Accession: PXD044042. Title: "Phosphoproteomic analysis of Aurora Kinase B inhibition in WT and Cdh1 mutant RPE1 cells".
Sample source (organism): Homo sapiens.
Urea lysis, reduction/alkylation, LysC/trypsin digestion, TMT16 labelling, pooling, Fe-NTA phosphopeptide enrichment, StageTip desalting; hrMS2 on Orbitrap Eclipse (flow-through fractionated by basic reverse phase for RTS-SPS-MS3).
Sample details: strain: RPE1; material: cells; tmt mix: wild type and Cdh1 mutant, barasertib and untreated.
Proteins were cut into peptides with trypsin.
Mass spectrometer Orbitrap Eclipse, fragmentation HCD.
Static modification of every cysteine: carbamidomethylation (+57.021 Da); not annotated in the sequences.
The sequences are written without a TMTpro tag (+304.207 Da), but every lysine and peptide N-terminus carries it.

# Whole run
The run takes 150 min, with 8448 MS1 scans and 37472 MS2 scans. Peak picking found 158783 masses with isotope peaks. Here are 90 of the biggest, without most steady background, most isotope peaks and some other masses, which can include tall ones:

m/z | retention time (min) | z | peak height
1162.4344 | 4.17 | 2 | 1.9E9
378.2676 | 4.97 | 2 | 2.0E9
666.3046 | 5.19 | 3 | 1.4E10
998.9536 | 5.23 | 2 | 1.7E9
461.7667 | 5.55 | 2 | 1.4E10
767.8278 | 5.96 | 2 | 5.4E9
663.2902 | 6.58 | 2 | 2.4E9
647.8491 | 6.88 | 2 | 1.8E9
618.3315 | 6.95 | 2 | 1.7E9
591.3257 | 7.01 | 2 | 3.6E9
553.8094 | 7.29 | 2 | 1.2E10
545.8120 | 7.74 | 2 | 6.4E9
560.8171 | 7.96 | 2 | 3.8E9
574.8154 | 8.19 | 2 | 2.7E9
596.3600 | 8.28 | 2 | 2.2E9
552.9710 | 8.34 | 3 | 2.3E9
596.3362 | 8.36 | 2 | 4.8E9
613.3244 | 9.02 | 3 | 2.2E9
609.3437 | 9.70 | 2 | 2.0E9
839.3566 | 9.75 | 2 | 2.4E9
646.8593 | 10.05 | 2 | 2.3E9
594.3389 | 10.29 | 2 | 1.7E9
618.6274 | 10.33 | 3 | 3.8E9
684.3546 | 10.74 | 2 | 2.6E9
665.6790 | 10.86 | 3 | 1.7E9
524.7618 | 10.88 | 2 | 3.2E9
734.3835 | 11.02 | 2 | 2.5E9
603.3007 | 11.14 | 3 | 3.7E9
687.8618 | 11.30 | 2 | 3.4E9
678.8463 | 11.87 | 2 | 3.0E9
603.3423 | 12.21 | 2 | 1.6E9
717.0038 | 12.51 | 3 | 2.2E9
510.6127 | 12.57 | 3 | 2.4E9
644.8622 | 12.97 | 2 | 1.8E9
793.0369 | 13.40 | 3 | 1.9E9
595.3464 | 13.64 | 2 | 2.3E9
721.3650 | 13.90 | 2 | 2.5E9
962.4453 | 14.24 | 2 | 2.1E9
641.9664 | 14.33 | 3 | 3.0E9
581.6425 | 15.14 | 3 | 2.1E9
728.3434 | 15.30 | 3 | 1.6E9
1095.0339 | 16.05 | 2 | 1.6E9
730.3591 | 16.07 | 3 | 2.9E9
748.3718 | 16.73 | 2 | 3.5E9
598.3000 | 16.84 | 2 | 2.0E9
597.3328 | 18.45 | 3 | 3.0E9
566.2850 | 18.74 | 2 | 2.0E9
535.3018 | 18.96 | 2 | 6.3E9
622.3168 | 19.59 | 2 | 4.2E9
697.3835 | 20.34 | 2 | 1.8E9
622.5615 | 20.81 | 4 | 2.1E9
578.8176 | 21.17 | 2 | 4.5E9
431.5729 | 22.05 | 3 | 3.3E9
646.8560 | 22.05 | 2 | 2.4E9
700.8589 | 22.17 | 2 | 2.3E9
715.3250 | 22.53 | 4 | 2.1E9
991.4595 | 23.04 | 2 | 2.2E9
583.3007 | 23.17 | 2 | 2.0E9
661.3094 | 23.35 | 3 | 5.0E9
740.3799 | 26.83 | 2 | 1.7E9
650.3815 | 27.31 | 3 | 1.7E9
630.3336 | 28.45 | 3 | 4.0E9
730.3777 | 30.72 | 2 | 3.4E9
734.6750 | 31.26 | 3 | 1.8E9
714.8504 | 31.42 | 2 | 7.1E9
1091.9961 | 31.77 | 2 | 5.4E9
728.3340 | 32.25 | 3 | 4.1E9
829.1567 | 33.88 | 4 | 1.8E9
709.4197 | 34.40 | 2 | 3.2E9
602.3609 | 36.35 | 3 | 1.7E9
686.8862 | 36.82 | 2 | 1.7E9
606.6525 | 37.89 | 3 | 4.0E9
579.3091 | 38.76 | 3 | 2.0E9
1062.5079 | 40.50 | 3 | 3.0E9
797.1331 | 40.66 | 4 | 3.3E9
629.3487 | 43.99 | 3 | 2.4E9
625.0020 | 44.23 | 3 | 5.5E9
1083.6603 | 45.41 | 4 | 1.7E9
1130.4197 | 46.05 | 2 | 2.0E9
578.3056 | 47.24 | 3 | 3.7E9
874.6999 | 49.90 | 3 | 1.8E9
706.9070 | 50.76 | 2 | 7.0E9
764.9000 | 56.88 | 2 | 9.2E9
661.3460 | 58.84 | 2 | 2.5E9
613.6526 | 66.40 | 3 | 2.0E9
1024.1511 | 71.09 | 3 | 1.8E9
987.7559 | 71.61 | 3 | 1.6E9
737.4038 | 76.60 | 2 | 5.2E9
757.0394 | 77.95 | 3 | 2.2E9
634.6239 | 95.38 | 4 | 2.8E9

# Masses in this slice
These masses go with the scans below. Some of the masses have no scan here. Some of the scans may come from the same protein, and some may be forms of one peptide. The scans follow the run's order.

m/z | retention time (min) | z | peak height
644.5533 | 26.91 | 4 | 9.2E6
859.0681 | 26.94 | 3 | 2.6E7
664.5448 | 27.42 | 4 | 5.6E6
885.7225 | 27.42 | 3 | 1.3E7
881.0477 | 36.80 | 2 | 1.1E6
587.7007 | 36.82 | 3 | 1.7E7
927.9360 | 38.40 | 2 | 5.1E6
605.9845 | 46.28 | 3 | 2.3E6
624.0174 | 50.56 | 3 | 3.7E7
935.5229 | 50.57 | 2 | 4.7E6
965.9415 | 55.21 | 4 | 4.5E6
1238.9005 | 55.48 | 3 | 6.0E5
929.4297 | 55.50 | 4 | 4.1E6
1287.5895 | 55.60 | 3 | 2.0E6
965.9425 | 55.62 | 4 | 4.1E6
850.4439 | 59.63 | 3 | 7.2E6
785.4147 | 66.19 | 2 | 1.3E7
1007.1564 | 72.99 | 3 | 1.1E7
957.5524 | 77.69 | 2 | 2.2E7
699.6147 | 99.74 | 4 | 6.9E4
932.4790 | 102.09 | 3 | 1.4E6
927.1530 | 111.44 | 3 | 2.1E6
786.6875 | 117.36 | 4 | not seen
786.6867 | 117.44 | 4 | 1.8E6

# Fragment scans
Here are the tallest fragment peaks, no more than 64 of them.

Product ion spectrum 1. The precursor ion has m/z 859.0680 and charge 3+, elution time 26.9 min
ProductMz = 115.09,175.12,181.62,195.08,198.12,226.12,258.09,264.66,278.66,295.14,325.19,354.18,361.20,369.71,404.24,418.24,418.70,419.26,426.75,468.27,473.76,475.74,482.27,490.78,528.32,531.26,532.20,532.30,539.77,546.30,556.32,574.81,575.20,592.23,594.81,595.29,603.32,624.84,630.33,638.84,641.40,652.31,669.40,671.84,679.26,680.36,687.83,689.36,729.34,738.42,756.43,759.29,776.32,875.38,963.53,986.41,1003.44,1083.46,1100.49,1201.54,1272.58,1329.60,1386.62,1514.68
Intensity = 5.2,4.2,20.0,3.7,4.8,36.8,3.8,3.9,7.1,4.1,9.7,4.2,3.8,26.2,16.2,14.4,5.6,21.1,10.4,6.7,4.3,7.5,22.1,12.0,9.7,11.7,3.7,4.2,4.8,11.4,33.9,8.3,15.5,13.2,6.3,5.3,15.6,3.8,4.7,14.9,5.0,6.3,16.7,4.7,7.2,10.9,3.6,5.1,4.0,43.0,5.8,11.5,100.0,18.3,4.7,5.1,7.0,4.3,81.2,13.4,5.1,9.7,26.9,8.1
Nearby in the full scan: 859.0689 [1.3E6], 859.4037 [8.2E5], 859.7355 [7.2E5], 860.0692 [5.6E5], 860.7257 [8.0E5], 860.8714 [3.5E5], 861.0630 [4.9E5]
Top hit: NHLS(ph)PQQGGATPQVPSPCCR - confident
From: Sentrin-specific protease 3 (SENP3, Q9H4L4)
Fragment matches: y1 (175.12), PQ-CO internal (198.12), PQ internal (226.12), PC internal (258.09), b2++ (278.66), PQV internal (325.19), PQQ internal (354.18), b4-H3PO4++ (369.71), b5-H3PO4++ (418.24), b4++ (418.70), b1 (419.26), b6-H3PO4++ (482.27), a2 (528.32), b6++ (531.26), b7-H3PO4++ (546.30), b2 (556.32), b8-H3PO4++ (574.81), y4-NH3 (575.20), y4 (592.23), b7++ (595.29), b9-H3PO4++ (603.32), b10-H3PO4++ (638.84), a3 (641.40), b9++ (652.31), b3 (669.40), y5 (679.26), b10++ (687.83), b11-H3PO4++ (689.36), b11-H2O++ (729.34), b4-H3PO4 (738.42), y6-NH3 (759.29), y6 (776.32), y7 (875.38), b6-H3PO4 (963.53), y8-NH3 (986.41), y8 (1003.44), y9-NH3 (1083.46), y9 (1100.49), y10 (1201.54), y11 (1272.58), y12 (1329.60), y13 (1386.62), y14 (1514.68)

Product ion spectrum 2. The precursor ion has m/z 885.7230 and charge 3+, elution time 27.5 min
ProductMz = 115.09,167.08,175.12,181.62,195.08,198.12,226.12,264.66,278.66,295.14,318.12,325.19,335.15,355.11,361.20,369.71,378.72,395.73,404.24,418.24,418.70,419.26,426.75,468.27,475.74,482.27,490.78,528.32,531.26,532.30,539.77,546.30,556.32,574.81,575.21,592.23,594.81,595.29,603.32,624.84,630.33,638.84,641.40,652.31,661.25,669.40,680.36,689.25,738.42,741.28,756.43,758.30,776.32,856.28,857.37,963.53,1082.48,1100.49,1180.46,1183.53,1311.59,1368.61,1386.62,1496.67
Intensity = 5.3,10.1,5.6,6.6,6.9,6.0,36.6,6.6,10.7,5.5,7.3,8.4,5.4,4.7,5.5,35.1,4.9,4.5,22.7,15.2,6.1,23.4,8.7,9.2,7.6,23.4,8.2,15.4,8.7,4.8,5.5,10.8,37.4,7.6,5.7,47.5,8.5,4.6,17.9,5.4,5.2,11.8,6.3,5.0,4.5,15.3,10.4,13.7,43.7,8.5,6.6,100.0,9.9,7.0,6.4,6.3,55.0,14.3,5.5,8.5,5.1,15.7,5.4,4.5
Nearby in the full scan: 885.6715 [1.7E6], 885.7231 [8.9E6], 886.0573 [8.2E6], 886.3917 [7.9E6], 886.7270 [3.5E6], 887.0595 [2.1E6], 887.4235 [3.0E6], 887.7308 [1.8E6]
Relative to scan 1, the neutral mass is about 79.96 Da heavier. The peaks in common include scan 1's b2++, b3, b4++, b6++, b7++, b9++, y1 and y4. Shifted by that mass: scan 1's y6 to 856.28, y9 to 1180.46.
Top hit: NHLS(ph)PQQGGATPQVPS(ph)PCCR - confident
From: Sentrin-specific protease 3 (SENP3, Q9H4L4)
Fragment matches: y1 (175.12), PQ-CO internal (198.12), PQ internal (226.12), b2++ (278.66), y2-NH3 (318.12), PQV internal (325.19), y2 (335.15), b4-H3PO4++ (369.71), b5-H3PO4++ (418.24), b4++ (418.70), b1 (419.26), b6-H3PO4++ (482.27), a2 (528.32), b6++ (531.26), b7-H3PO4++ (546.30), b2 (556.32), b8-H3PO4++ (574.81), y4-NH3 (575.21), y4 (592.23), b7++ (595.29), b9-H3PO4++ (603.32), b10-H3PO4++ (638.84), a3 (641.40), b9++ (652.31), y5-H3PO4 (661.25), b3 (669.40), b4-H3PO4 (738.42), y6-H3PO4 (758.30), y6 (856.28), y7-H3PO4 (857.37), b6-H3PO4 (963.53), y9-H3PO4 (1082.48), y9 (1180.46), y10-H3PO4 (1183.53), y12-H3PO4 (1311.59), y13-H3PO4 (1368.61), y14-H3PO4 (1496.67)

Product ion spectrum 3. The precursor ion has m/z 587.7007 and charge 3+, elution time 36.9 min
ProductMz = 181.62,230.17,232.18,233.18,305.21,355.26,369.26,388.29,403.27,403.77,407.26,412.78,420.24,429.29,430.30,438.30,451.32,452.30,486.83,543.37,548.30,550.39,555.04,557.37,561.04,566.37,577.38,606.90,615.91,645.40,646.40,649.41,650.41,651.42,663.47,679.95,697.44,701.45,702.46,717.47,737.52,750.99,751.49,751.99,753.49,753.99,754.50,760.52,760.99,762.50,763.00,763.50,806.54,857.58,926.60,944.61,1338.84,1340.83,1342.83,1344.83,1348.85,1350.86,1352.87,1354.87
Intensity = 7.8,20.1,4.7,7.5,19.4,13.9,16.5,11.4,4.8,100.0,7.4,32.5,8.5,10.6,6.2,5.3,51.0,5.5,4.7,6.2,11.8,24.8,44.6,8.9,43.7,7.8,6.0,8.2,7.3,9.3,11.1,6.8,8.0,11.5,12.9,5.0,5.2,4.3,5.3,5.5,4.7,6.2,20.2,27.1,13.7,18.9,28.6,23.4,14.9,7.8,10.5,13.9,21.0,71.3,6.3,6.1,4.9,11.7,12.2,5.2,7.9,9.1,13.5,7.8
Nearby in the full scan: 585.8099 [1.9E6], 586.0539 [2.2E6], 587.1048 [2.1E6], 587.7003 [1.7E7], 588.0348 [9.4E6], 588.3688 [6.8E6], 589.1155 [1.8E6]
Top hit: KS(ph)PPLVK - confident
From: C-myc promoter-binding protein (DENND4A, Q7Z401)
Fragment matches: tag ion (305.21), b1++ (369.26), b2-H3PO4++ (403.77), PPLV internal (407.26), y5++ (429.29), y1 (451.32), b3-H3PO4++ (452.30), y2 (550.39), prec-H3PO4+++ (555.04), b5-H3PO4++ (557.37), b6-H3PO4++ (606.90), y3 (663.47), b1 (737.52), y4 (760.52), b2-H3PO4 (806.54), y5 (857.58), y6-H3PO4 (926.60)

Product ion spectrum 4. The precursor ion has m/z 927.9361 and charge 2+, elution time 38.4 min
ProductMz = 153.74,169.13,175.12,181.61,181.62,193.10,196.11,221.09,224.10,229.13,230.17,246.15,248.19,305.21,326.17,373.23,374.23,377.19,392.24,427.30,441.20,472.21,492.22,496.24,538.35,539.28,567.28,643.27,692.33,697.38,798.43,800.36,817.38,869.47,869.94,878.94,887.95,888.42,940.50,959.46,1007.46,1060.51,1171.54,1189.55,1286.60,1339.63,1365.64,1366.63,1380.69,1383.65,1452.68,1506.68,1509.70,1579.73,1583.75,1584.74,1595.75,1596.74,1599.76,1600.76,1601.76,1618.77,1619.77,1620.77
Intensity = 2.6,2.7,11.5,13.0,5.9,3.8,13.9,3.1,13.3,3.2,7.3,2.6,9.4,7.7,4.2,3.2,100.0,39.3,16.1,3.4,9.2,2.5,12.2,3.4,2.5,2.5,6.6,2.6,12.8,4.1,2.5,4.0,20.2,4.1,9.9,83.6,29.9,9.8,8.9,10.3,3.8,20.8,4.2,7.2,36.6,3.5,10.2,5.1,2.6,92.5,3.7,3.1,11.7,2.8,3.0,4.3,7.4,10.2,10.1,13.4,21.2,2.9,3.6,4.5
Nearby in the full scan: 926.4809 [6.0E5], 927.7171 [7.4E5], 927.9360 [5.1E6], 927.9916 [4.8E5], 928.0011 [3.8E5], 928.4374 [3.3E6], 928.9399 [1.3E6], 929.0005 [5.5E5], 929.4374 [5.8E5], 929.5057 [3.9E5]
Top hit: S(ph)PPETAAPVEDMAR - confident
From: SH3 domain-binding protein 1 (SH3BP1, Q9Y3L3) (or a close relative)
Fragment matches: y1 (175.12), y2-NH3 (229.13), y2 (246.15), tag ion (305.21), PVE internal (326.17), y3 (377.19), PVED internal (441.20), b1 (472.21), y4 (492.22), PPETA internal (496.24), PPETAA internal (567.28), PVEDMA internal (643.27), y13++ (692.33), b4-H3PO4 (697.38), b5-H3PO4 (798.43), y7-NH3 (800.36), y7 (817.38), b6-H3PO4 (869.47), prec-H3PO4++ (878.94), y8 (888.42), b7-H3PO4 (940.50), y9 (959.46), y10 (1060.51), y11-H2O (1171.54), y11 (1189.55), y12 (1286.60), y13-H2O (1365.64), y13-NH3 (1366.63), b11-H3PO4 (1380.69), y13 (1383.65)

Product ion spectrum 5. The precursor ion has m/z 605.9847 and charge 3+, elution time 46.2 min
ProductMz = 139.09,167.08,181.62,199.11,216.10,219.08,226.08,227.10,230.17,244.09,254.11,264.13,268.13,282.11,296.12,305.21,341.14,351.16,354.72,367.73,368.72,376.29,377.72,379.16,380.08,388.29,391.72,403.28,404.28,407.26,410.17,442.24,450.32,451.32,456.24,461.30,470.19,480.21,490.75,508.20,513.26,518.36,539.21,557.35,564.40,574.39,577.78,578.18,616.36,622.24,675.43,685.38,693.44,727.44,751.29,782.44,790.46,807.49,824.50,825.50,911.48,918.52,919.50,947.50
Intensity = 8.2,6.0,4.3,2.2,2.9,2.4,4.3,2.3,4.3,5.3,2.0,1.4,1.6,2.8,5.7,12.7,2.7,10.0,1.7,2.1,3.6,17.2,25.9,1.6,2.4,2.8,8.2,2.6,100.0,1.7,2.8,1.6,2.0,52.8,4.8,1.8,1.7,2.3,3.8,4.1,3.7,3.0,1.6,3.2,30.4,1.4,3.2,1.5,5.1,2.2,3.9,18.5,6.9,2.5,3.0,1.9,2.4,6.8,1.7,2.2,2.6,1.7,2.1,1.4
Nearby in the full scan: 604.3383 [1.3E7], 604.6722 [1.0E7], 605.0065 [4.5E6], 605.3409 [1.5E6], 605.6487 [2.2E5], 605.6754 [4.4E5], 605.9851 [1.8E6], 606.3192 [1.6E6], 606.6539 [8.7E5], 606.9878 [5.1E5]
Top hit: VPDS(ph)PENELK - confident
From: InaD-like protein (PATJ, Q8NI35)
Fragment matches: PE-CO internal (199.11), EN-CO internal (216.10), EN-H2O internal (226.08), PE internal (227.10), EN internal (244.09), tag ion (305.21), PEN internal (341.14), a1 (376.29), PDS(ph) internal (380.08), b1 (404.28), y1 (451.32), PENE internal (470.19), y2 (564.40), b3 (616.36), y3-H2O (675.43), b4-H3PO4 (685.38), y3 (693.44), b5-H3PO4 (782.44), y4-NH3 (790.46), y4 (807.49), b6-H3PO4 (911.48), y5-H2O (918.52), y5-NH3 (919.50)

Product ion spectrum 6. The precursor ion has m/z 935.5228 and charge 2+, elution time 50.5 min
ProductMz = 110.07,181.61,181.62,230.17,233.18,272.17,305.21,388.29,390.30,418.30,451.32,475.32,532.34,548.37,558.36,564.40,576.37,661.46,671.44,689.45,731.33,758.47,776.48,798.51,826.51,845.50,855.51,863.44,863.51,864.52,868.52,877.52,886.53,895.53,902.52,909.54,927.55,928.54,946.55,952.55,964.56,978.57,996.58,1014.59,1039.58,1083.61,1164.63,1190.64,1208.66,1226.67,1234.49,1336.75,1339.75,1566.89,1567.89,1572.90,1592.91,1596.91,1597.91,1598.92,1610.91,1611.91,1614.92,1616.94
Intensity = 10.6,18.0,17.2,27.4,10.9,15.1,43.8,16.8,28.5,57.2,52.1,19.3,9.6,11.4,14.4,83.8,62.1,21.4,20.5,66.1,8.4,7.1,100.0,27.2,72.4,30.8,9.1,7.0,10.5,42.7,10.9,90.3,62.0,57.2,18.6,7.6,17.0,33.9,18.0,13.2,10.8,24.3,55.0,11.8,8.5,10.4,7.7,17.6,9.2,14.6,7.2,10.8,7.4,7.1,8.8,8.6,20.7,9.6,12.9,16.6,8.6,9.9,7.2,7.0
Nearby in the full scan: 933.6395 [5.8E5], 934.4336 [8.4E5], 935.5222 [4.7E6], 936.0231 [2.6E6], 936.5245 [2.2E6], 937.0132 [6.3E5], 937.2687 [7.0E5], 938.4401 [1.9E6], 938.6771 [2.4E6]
Top hit: IGTLHTS(ph)PDLK - confident
From: BLOC-2 complex member HPS5 (HPS5, Q9UPZ3)
Fragment matches: imm. H (110.07), tag ion (305.21), a1 (390.30), b1 (418.30), y1 (451.32), b2 (475.32), a3 (548.37), b3-H2O (558.36), y2 (564.40), b3 (576.37), a4 (661.46), b4-H2O (671.44), b4 (689.45), y4-H2O (758.47), y4 (776.48), a5 (798.51), b5 (826.51), y5-H3PO4 (845.50), prec-H3PO4++ (886.53), b6-H2O (909.54), b6 (927.55), y6-H3PO4 (946.55), b7-H3PO4 (996.58), y7-H3PO4 (1083.61), b9-H3PO4 (1208.66)

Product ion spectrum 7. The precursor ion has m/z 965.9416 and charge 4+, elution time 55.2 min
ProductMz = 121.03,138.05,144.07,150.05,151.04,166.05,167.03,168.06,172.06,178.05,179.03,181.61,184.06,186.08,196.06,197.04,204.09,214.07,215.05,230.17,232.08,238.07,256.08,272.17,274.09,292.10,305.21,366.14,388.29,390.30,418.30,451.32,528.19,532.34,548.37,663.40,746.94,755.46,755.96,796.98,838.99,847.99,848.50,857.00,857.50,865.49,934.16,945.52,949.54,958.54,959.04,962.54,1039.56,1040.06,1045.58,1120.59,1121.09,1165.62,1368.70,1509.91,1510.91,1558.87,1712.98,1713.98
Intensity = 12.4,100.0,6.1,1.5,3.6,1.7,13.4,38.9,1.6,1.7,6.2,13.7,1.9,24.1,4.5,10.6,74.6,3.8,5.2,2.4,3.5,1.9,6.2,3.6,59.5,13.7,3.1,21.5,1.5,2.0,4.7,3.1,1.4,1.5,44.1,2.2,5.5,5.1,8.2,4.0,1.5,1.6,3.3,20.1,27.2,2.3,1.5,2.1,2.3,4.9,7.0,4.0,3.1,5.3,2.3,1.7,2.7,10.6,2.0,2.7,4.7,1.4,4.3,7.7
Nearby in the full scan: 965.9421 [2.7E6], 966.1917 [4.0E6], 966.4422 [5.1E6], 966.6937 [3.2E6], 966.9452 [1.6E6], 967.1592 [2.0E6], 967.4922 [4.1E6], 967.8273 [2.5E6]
Top hit: LN(HexNAc4Hex5Fuc1NeuAc2)LTTDPK - fairly confident
From: Golgi apparatus protein 1 (GLG1, Q92896)
Fragment matches: HexNAc fragment oxonium (138.05), HexNAc fragment oxonium (144.07), HexNAc-2H2O oxonium (168.06), HexNAc-H2O oxonium (186.08), HexNAc oxonium (204.09), NeuAc-H2O oxonium (274.09), NeuAc oxonium (292.10), tag ion (305.21), HexHexNAc oxonium (366.14), a1 (390.30), b1 (418.30), y1 (451.32), Hex2HexNAc oxonium (528.19), b2 (532.34), y2 (548.37), y3 (663.40), Y0++ (755.46), Y0++ 13C (755.96), Y1++ (857.00), Y1++ 13C (857.50), y5 (865.49), b6-NH3 (945.52), Y2++ (958.54), Y2++ 13C (959.04), b6 (962.54), Y3++ (1039.56), Y3++ 13C (1040.06), Y4++ (1120.59), Y4++ 13C (1121.09), Y0 (1509.91), Y0 13C (1510.91), Y1 (1712.98), Y1 13C (1713.98)

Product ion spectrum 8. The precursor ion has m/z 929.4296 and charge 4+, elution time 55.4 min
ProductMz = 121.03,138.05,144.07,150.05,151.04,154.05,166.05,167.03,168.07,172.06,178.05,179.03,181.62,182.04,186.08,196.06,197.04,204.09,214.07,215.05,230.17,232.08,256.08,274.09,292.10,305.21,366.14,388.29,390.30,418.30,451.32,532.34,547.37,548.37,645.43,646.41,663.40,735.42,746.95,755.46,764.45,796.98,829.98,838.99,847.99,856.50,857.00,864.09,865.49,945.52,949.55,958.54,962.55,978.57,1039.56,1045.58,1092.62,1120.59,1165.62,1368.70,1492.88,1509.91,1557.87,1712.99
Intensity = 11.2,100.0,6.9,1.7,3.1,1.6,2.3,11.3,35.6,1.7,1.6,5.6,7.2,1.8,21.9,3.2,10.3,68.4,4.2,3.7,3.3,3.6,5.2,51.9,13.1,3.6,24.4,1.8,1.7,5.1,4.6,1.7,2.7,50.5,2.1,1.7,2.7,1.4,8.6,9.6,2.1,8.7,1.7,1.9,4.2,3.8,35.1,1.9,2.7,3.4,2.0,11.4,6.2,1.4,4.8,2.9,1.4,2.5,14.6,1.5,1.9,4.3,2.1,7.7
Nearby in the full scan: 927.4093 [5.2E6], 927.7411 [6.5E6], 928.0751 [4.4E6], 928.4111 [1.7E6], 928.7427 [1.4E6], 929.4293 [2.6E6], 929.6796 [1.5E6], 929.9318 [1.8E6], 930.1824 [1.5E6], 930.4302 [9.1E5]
Top hit: LN(HexNAc4Hex5NeuAc2)LTTDPK - fairly confident
From: Golgi apparatus protein 1 (GLG1, Q92896)
Fragment matches: HexNAc fragment oxonium (138.05), HexNAc fragment oxonium (144.07), HexNAc-2H2O oxonium (168.07), HexNAc-H2O oxonium (186.08), HexNAc oxonium (204.09), NeuAc-H2O oxonium (274.09), NeuAc oxonium (292.10), tag ion (305.21), HexHexNAc oxonium (366.14), a1 (390.30), b1 (418.30), y1 (451.32), b2 (532.34), y2 (548.37), b3 (645.43), y3 (663.40), Y0++ (755.46), y4 (764.45), Y1++ (857.00), y5 (865.49), b6-NH3 (945.52), Y2++ (958.54), b6 (962.55), y6 (978.57), Y3++ (1039.56), y7 (1092.62), Y4++ (1120.59), Y0 (1509.91), Y1 (1712.99)

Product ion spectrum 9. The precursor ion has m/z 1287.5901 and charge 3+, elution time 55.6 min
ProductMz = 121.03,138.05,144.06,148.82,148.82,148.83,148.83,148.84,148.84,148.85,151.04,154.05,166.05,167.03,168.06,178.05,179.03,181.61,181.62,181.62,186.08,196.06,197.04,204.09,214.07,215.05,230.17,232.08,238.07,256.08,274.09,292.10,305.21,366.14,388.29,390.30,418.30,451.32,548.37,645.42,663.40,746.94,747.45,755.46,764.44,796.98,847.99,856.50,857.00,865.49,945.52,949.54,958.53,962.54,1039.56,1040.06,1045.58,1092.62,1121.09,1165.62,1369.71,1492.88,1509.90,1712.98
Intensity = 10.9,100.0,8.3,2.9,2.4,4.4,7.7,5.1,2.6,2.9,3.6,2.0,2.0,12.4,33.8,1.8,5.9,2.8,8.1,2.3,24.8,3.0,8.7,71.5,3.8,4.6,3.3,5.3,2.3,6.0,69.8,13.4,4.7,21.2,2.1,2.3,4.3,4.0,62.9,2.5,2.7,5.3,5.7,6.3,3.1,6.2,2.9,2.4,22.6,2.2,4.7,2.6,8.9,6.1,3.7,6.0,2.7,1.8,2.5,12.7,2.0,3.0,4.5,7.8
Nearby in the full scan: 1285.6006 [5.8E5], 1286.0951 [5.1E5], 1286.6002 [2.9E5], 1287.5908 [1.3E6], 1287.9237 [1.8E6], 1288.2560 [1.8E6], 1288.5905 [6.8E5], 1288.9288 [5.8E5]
Top hit: LNLTTDPK plus an N-glycan near 2351 Da; its composition is open - fairly confident
From: Golgi apparatus protein 1 (GLG1, Q92896)
Fragment matches: HexNAc fragment oxonium (138.05), HexNAc fragment oxonium (144.06), HexNAc-2H2O oxonium (168.06), HexNAc-H2O oxonium (186.08), HexNAc oxonium (204.09), NeuAc-H2O oxonium (274.09), NeuAc oxonium (292.10), tag ion (305.21), HexHexNAc oxonium (366.14), a1 (390.30), b1 (418.30), y1 (451.32), y2 (548.37), b3 (645.42), y3 (663.40), Y0++ (755.46), y4 (764.44), Y1++ (857.00), y5 (865.49), b6-NH3 (945.52), Y2++ (958.53), b6 (962.54), Y3++ (1039.56), Y3++ 13C (1040.06), y7 (1092.62), Y0 (1509.90), Y1 (1712.98)

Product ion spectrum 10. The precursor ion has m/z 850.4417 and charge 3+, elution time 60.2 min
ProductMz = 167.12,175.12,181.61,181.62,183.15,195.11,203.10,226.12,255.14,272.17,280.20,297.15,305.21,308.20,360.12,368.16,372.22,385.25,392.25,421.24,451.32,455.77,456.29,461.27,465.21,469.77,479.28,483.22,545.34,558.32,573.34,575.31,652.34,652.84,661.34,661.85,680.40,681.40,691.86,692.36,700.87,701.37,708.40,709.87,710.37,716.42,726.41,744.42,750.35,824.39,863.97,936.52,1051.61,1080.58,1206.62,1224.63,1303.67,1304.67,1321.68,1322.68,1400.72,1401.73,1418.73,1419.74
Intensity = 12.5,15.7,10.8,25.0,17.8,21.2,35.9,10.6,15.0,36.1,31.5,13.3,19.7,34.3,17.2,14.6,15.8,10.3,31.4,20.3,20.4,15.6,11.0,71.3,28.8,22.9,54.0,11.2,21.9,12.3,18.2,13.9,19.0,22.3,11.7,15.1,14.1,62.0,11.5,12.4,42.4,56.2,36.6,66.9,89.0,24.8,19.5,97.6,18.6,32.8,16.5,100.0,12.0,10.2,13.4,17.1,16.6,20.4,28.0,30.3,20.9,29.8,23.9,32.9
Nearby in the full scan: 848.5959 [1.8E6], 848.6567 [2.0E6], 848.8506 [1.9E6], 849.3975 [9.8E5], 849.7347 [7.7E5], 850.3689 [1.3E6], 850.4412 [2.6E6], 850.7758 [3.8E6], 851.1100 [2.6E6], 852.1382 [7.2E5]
Top hit: SSPPAPPLPPGS(ph)GSPGTPQALPR - leaning or SSPPAPPLPPGSGS(ph)PGTPQALPR - doubtful or SS(ph)PPAPPLPPGSGSPGTPQALPR - doubtful
From: SH3 domain-binding protein 1 (SH3BP1, Q9Y3L3)
Fragment matches (first sequence): y1 (175.12), y2-NH3 (255.14), y2 (272.17), PQA internal (297.15), tag ion (305.21), PPL internal (308.20), y3 (385.25), b1 (392.25), y4 (456.29), b2-H2O (461.27), b2 (479.28), b3-H2O (558.32), PPAPPL internal (573.34), y12-H3PO4++ (575.31), y14-H3PO4++ (652.34), y14-H3PO4++ 13C (652.84), y6 (681.40), y15-H3PO4++ (700.87), y15-H3PO4++ 13C (701.37), a5 (716.42), b5-H2O (726.41), b5 (744.42), y9 (936.52), b8 (1051.61), y11 (1080.58), y13-H3PO4 (1206.62), y14-H3PO4 (1303.67), y14-H3PO4 13C (1304.67), y15-H3PO4 (1400.72), y15-H3PO4 13C (1401.73)

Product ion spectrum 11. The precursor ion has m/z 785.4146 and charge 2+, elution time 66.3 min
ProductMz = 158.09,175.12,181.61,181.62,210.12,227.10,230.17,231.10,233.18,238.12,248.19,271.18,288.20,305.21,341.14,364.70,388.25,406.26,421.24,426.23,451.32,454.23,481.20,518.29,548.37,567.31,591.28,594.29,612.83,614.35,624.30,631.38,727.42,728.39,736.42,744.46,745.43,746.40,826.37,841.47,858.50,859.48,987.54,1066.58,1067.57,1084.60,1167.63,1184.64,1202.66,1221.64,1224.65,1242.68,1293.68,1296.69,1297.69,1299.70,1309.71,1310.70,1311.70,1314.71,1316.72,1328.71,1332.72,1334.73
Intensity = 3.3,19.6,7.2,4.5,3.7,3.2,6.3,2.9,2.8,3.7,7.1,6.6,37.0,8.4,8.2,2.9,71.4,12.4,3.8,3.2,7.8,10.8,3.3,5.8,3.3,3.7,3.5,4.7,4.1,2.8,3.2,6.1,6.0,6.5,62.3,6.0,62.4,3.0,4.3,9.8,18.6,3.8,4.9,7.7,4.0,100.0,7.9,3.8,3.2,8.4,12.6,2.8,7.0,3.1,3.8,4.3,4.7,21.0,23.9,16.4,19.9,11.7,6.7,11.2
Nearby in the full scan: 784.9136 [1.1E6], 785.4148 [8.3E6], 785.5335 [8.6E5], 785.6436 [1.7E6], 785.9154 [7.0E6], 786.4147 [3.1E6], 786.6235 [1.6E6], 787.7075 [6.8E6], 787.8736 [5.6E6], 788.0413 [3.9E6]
Top hit: T(ph)PENLITEIR - confident
From: HAUS augmin-like complex subunit 6 (HAUS6, Q7Z4H7)
Fragment matches: y1-NH3 (158.09), y1 (175.12), PE internal (227.10), TE internal (231.10), y2-NH3 (271.18), y2 (288.20), tag ion (305.21), PEN internal (341.14), y7-NH3++ (421.24), PENL internal (454.23), y4 (518.29), PENLI internal (567.31), b3-H3PO4 (614.35), y5 (631.38), b4-H3PO4 (728.39), prec-H3PO4++ (736.42), y6 (744.46), b4 (826.37), b5-H3PO4 (841.47), y7 (858.50), y8 (987.54), y9-H2O (1066.58), y9-NH3 (1067.57), y9 (1084.60), b8-H3PO4 (1184.64)

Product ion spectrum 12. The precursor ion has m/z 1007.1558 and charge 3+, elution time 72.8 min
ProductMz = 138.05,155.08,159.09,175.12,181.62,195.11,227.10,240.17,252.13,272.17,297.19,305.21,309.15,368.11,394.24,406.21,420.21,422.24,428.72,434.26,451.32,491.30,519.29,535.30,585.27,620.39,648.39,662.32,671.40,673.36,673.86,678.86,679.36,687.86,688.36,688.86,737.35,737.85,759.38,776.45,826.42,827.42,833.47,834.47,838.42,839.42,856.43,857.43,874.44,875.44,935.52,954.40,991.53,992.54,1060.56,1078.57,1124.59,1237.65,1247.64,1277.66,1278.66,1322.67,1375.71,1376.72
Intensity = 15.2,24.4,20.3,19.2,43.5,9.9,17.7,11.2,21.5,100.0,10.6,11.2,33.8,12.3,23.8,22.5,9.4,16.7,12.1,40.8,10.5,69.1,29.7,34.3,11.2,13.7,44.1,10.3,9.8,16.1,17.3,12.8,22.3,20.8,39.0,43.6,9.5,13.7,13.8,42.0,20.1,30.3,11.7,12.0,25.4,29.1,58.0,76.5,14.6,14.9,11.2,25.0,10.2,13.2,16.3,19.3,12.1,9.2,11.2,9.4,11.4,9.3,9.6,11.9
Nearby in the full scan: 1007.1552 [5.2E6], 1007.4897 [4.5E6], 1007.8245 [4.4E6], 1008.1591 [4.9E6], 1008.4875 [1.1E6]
Top hit: ETIQGTGSWGPEPPGPGIPPAYSS(ph)PR - leaning or ETIQGTGSWGPEPPGPGIPPAYS(ph)SPR - doubtful
From: Sentrin-specific protease 3 (SENP3, Q9H4L4)
Fragment matches (first sequence): imm. W (159.09), y1 (175.12), PPG internal (252.13), y2 (272.17), tag ion (305.21), PGPG internal (309.15), PPGPG internal (406.21), PGPGI internal (422.24), y8-H3PO4++ (428.72), b1 (434.26), PPGPGI internal (519.29), b2 (535.30), a3 (620.39), b3 (648.39), y6-H3PO4 (662.32), y14-H3PO4++ (687.86), y7-H3PO4 (759.38), b4 (776.45), b5 (833.47), b5 13C (834.47), y8-H3PO4 (856.43), y8 (954.40), b7 (991.53), b8-H2O (1060.56), b8 (1078.57), y13-H3PO4 (1277.66), y13-H3PO4 13C (1278.66)

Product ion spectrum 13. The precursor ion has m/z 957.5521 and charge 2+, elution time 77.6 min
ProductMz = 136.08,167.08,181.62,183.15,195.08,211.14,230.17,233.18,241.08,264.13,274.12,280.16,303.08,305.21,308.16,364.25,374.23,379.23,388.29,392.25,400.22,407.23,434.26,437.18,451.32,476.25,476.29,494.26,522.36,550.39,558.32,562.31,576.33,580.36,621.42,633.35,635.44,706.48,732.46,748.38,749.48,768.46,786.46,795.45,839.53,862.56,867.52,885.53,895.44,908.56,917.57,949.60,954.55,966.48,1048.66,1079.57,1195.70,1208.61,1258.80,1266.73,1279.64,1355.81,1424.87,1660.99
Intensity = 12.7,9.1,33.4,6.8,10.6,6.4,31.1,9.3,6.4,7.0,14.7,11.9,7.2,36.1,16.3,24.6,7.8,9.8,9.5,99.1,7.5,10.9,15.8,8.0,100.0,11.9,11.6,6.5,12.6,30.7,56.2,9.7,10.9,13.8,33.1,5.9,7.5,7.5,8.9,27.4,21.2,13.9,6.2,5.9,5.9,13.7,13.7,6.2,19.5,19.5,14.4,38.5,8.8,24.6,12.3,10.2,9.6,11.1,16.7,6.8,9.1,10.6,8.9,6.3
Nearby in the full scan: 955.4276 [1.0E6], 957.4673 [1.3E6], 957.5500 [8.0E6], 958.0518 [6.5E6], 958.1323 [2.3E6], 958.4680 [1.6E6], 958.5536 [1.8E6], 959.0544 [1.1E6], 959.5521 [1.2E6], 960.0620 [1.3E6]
Top hit: SPS(ph)PLVSLQAVK - confident
From: BLOC-2 complex member HPS5 (HPS5, Q9UPZ3)
Fragment matches: PL-CO internal (183.15), PL internal (211.14), tag ion (305.21), a1 (364.25), b1 (392.25), SLQA internal (400.22), y1 (451.32), y2 (550.39), b3-H3PO4 (558.32), y3 (621.42), y4-NH3 (732.46), y4 (749.48), b5-H3PO4 (768.46), y5 (862.56), b6-H3PO4 (867.52), prec-H3PO4++ (908.56), y6 (949.60), b7-H3PO4 (954.55), y7 (1048.66), b9-H3PO4 (1195.70), y9 (1258.80), b10-H3PO4 (1266.73), y11-H3PO4 (1424.87)

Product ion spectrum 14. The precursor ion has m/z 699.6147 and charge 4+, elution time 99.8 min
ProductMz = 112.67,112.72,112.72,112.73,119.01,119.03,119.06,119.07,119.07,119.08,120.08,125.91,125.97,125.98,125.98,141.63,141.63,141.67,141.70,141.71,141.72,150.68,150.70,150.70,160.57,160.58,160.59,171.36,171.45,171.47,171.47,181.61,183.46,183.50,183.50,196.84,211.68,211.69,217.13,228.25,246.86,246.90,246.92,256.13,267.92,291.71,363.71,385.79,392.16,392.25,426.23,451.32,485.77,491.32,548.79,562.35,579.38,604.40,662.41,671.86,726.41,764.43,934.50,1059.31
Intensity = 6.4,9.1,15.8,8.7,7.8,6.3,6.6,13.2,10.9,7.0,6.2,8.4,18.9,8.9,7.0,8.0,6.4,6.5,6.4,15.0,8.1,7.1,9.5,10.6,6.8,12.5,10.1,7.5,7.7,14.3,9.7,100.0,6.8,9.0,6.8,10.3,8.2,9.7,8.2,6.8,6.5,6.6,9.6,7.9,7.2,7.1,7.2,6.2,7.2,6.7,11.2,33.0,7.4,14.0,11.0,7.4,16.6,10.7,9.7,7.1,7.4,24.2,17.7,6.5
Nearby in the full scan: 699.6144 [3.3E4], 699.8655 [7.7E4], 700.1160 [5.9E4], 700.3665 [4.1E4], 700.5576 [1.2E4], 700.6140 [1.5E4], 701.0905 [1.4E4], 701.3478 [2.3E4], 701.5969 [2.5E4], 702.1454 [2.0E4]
Top hit: SVLCST(ph)PTINIPASPFM(ox)QK - tentative or SVLCSTPTINIPAS(ph)PFM(ox)QK - tentative or SVLCS(ph)TPTINIPASPFM(ox)QK - doubtful or SVLCSTPT(ph)INIPASPFM(ox)QK - doubtful
From: Lymphokine-activated killer T-cell-originated protein kinase (PBK, Q96KB5)
Fragment matches (first sequence): imm. F (120.08), PAS internal (256.13), y3++ (363.71), PFM(ox) internal (392.16), b1 (392.25), PTIN internal (426.23), y1 (451.32), y5++ (485.77), b2 (491.32), y2-NH3 (562.35), y2 (579.38), b3 (604.40), y3-CH4SO (662.41), y3 (726.41), b4 (764.43), b6-H3PO4 (934.50)

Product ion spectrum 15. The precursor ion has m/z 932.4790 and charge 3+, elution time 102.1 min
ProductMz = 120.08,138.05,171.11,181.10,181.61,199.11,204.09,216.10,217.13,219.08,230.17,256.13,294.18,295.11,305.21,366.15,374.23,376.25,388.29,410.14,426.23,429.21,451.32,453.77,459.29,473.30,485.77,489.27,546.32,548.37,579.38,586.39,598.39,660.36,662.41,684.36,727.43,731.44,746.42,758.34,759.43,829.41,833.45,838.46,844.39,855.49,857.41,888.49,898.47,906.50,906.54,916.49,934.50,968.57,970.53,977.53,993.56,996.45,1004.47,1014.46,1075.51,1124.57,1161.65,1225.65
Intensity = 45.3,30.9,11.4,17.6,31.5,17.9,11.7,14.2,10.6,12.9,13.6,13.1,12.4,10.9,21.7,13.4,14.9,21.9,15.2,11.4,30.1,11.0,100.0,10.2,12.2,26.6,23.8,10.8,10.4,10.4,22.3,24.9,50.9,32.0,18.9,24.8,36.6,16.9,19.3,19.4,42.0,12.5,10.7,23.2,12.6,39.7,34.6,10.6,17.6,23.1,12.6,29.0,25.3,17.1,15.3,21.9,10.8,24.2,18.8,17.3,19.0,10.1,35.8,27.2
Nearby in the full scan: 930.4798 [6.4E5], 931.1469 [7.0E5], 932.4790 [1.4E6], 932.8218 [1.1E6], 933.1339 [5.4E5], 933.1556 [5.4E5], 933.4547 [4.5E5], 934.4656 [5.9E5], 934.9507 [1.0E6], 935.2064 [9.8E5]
Top hit: S(ph)VLCSTPTINIPASPFM(ox)QK - fairly confident
From: Lymphokine-activated killer T-cell-originated protein kinase (PBK, Q96KB5)
Fragment matches: imm. F (120.08), PAS internal (256.13), tag ion (305.21), PTIN internal (426.23), y1 (451.32), y5-CH4SO++ (453.77), b2-H3PO4 (473.30), y5++ (485.77), y2 (579.38), b3-H3PO4 (586.39), y3-CH4SO (662.41), b3 (684.36), b4-H3PO4 (746.42), b5-H3PO4 (833.45), b4 (844.39), y5-CH4SO (906.54), b6-H3PO4 (934.50), y5 (970.53), y6-CH4SO (993.56), b6-H2O (1014.46), y8-CH4SO (1161.65), y8 (1225.65)

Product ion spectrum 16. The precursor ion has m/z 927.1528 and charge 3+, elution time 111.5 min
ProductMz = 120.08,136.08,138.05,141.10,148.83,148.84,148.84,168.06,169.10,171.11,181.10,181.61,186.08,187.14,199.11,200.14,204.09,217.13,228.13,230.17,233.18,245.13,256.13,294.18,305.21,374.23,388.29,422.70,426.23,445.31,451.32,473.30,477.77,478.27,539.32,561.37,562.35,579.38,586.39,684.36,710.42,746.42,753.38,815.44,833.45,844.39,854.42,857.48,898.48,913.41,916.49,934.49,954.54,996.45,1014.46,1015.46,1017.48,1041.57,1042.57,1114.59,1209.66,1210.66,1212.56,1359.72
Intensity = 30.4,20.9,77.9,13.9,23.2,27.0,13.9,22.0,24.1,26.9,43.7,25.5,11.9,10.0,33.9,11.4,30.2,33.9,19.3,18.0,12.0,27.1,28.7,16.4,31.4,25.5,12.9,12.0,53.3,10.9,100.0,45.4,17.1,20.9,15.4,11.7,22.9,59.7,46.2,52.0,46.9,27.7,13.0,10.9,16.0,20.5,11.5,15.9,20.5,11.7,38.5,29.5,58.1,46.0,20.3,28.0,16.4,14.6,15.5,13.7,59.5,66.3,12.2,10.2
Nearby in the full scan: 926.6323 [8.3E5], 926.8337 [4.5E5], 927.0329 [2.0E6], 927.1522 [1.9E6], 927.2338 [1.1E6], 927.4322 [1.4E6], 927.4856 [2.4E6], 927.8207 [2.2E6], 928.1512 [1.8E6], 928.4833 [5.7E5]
Compared with scan 15, this peptide measures about 15.98 Da lighter. Shared peaks include that scan's b3, b4, y1 and y2. Moved by the same mass, divided by the ion's charge: scan 15's y5 to 954.54, y5++ to 477.77, y8 to 1209.66.
Top hit: S(ph)VLCSTPTINIPASPFMQK - confident
From: Lymphokine-activated killer T-cell-originated protein kinase (PBK, Q96KB5)
Fragment matches: imm. F (120.08), PA-CO internal (141.10), PA internal (169.10), TP-CO internal (171.11), TP-H2O internal (181.10), TP internal (199.11), IN-CO internal (200.14), PF-CO internal (217.13), IN internal (228.13), PF internal (245.13), PAS internal (256.13), tag ion (305.21), PTIN internal (426.23), y1 (451.32), b2-H3PO4 (473.30), y5++ (477.77), PTINI internal (539.32), y2-H2O (561.37), y2-NH3 (562.35), y2 (579.38), b3-H3PO4 (586.39), b3 (684.36), y3 (710.42), b4-H3PO4 (746.42), b5-H3PO4 (833.45), b4 (844.39), y4 (857.48), b5-H2O (913.41), b6-H3PO4 (934.49), y5 (954.54), b6-H2O (1014.46), y6 (1041.57), y6 13C (1042.57), y8 (1209.66), y8 13C (1210.66), b8-H2O (1212.56), b10-H3PO4 (1359.72)

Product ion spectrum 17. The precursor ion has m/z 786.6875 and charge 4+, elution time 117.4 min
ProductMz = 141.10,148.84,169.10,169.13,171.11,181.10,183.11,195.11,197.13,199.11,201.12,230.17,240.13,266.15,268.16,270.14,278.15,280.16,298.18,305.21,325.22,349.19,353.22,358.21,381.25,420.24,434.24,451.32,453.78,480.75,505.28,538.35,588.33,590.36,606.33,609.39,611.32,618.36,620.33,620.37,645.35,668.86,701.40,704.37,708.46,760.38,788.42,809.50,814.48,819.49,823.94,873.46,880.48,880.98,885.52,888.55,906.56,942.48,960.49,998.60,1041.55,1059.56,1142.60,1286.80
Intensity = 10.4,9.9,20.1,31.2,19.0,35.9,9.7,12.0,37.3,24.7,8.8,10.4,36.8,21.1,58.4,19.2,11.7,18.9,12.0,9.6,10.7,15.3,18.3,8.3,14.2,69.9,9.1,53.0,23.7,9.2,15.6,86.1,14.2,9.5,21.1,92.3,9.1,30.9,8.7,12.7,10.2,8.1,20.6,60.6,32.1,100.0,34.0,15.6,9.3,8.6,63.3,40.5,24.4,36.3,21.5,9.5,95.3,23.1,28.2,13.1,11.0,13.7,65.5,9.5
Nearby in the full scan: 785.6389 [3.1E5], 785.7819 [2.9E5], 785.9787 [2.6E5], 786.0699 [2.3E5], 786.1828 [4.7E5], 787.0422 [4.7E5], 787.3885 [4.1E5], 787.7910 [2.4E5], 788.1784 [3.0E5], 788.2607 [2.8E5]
Top hit: DPAGDISVT(ph)PPAPAALPVALPTVASK - confident
From: InaD-like protein (PATJ, Q8NI35)
Fragment matches: PA-CO internal (141.10), PA internal (169.10), PV-CO internal (169.13), VA internal (171.11), PT-H2O internal (181.10), IS-H2O internal (183.11), PP internal (195.11), PV internal (197.13), PT internal (199.11), IS internal (201.12), APA internal (240.13), PPA internal (266.15), PVA internal (268.16), PTV-H2O internal (280.16), PTV internal (298.18), tag ion (305.21), PAAL internal (353.22), ALPV internal (381.25), b1 (420.24), PPAPA internal (434.24), y1 (451.32), y6++ (453.78), PPAPAA internal (505.28), y2 (538.35), b3 (588.33), y3 (609.39), b4 (645.35), y4 (708.46), b5 (760.38), y5 (809.50), b6 (873.46), y6-H2O (888.55), y6 (906.56), b7-H2O (942.48), b7 (960.49), b8-H2O (1041.55), b8 (1059.56), b9-H3PO4 (1142.60), y10 (1286.80)

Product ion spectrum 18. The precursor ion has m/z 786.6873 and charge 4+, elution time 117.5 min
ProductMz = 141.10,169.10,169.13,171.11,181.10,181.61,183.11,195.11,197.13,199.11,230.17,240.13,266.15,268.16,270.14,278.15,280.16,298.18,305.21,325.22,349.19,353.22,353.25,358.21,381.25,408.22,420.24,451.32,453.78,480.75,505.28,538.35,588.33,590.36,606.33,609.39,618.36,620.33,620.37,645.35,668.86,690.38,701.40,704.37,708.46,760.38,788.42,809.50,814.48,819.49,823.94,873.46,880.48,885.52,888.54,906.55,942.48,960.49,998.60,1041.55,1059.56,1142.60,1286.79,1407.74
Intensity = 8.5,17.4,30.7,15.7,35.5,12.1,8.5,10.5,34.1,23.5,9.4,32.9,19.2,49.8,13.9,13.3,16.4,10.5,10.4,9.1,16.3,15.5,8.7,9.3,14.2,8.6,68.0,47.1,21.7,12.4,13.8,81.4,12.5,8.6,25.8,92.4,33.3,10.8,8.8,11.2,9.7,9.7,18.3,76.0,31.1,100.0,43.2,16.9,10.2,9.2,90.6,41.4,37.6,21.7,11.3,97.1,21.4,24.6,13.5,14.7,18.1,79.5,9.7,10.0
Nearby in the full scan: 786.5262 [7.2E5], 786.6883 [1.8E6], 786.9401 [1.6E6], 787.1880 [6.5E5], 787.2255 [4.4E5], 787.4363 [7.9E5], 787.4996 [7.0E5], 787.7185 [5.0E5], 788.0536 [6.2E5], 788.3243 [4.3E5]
Same precursor as scan 17 and at about the same time. The peaks in common include that scan's y1, y2, y3, y4, y5, y6, y6++ and y10.
Top hit: DPAGDISVT(ph)PPAPAALPVALPTVASK - confident
From: InaD-like protein (PATJ, Q8NI35)
Fragment matches: PA-CO internal (141.10), PA internal (169.10), PV-CO internal (169.13), VA internal (171.11), PT-H2O internal (181.10), PP internal (195.11), PV internal (197.13), PT internal (199.11), APA internal (240.13), PPA internal (266.15), PVA internal (268.16), PTV-H2O internal (280.16), PTV internal (298.18), tag ion (305.21), PAAL internal (353.22), ALPV internal (381.25), PAPAA internal (408.22), b1 (420.24), y1 (451.32), y6++ (453.78), PPAPAA internal (505.28), y2 (538.35), b3 (588.33), y3 (609.39), b4 (645.35), y4 (708.46), b5 (760.38), y5 (809.50), b6 (873.46), y6-H2O (888.54), y6 (906.55), b7-H2O (942.48), b7 (960.49), b8-H2O (1041.55), b8 (1059.56), b9-H3PO4 (1142.60), y10 (1286.79), b12-H3PO4 (1407.74)

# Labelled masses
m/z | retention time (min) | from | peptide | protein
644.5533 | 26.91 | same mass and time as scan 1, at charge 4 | NHLS(ph)PQQGGATPQVPSPCCR | SENP3
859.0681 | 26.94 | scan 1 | NHLS(ph)PQQGGATPQVPSPCCR | SENP3
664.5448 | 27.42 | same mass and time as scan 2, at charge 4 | NHLS(ph)PQQGGATPQVPS(ph)PCCR | SENP3
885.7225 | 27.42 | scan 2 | NHLS(ph)PQQGGATPQVPS(ph)PCCR | SENP3
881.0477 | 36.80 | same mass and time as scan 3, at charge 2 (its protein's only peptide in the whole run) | KS(ph)PPLVK | DENND4A (rests on one peptide)
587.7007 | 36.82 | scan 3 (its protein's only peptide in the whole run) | KS(ph)PPLVK | DENND4A (rests on one peptide)
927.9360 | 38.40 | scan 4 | S(ph)PPETAAPVEDMAR | SH3BP1 (or a close relative)
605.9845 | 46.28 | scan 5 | VPDS(ph)PENELK | PATJ
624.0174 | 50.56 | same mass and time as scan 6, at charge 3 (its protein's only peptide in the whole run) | IGTLHTS(ph)PDLK | HPS5 (rests on one peptide)
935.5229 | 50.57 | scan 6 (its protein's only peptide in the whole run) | IGTLHTS(ph)PDLK | HPS5 (rests on one peptide)
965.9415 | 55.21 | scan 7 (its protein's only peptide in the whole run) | LN(HexNAc4Hex5Fuc1NeuAc2)LTTDPK | GLG1 (rests on one peptide)
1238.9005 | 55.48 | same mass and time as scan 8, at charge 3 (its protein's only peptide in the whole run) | LN(HexNAc4Hex5NeuAc2)LTTDPK | GLG1 (rests on one peptide)
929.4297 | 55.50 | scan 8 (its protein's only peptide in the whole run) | LN(HexNAc4Hex5NeuAc2)LTTDPK | GLG1 (rests on one peptide)
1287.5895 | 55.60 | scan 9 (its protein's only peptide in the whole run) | LNLTTDPK carrying about 2351 Da of N-glycan of unsettled composition | GLG1 (rests on one peptide)
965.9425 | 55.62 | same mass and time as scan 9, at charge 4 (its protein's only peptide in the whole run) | LNLTTDPK plus an N-glycan near 2351 Da; its composition is open | GLG1 (rests on one peptide)
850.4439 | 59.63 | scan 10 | SSPPAPPLPPGS(ph)GSPGTPQALPR (site uncertain) | SH3BP1
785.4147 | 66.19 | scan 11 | T(ph)PENLITEIR | HAUS6
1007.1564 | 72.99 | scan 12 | ETIQGTGSWGPEPPGPGIPPAYSS(ph)PR (site uncertain) | SENP3
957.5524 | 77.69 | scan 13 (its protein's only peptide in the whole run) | SPS(ph)PLVSLQAVK | HPS5 (rests on one peptide)
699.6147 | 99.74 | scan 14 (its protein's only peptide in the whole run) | SVLCST(ph)PTINIPASPFM(ox)QK (site uncertain) | PBK (rests on one peptide)
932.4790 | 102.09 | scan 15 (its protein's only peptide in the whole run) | S(ph)VLCSTPTINIPASPFM(ox)QK | PBK (rests on one peptide)
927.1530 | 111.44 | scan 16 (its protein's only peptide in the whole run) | S(ph)VLCSTPTINIPASPFMQK | PBK (rests on one peptide)
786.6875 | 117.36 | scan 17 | DPAGDISVT(ph)PPAPAALPVALPTVASK | PATJ
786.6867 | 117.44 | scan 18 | DPAGDISVT(ph)PPAPAALPVALPTVASK | PATJ

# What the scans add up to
- Scans 1, 2 and 12: 2 peptides of Sentrin-specific protease 3 (SENP3, Q9H4L4). These scans cover residues 3-28 and 166-185 of its 574 residues.
- Scans 4 and 10: 2 peptides of SH3 domain-binding protein 1 (SH3BP1, Q9Y3L3). These scans cover residues 550-563 and 585-607 of its 701 residues. 1 of the peptides could also come from a close relative.
- Scans 5, 17 and 18: 2 peptides of InaD-like protein (PATJ, Q8NI35). These scans cover residues 327-352 and 519-528 of its 1801 residues.
- Scans 6 and 13: 2 peptides of BLOC-2 complex member HPS5 (HPS5, Q9UPZ3). These scans cover residues 532-543 and 557-567 of its 1129 residues.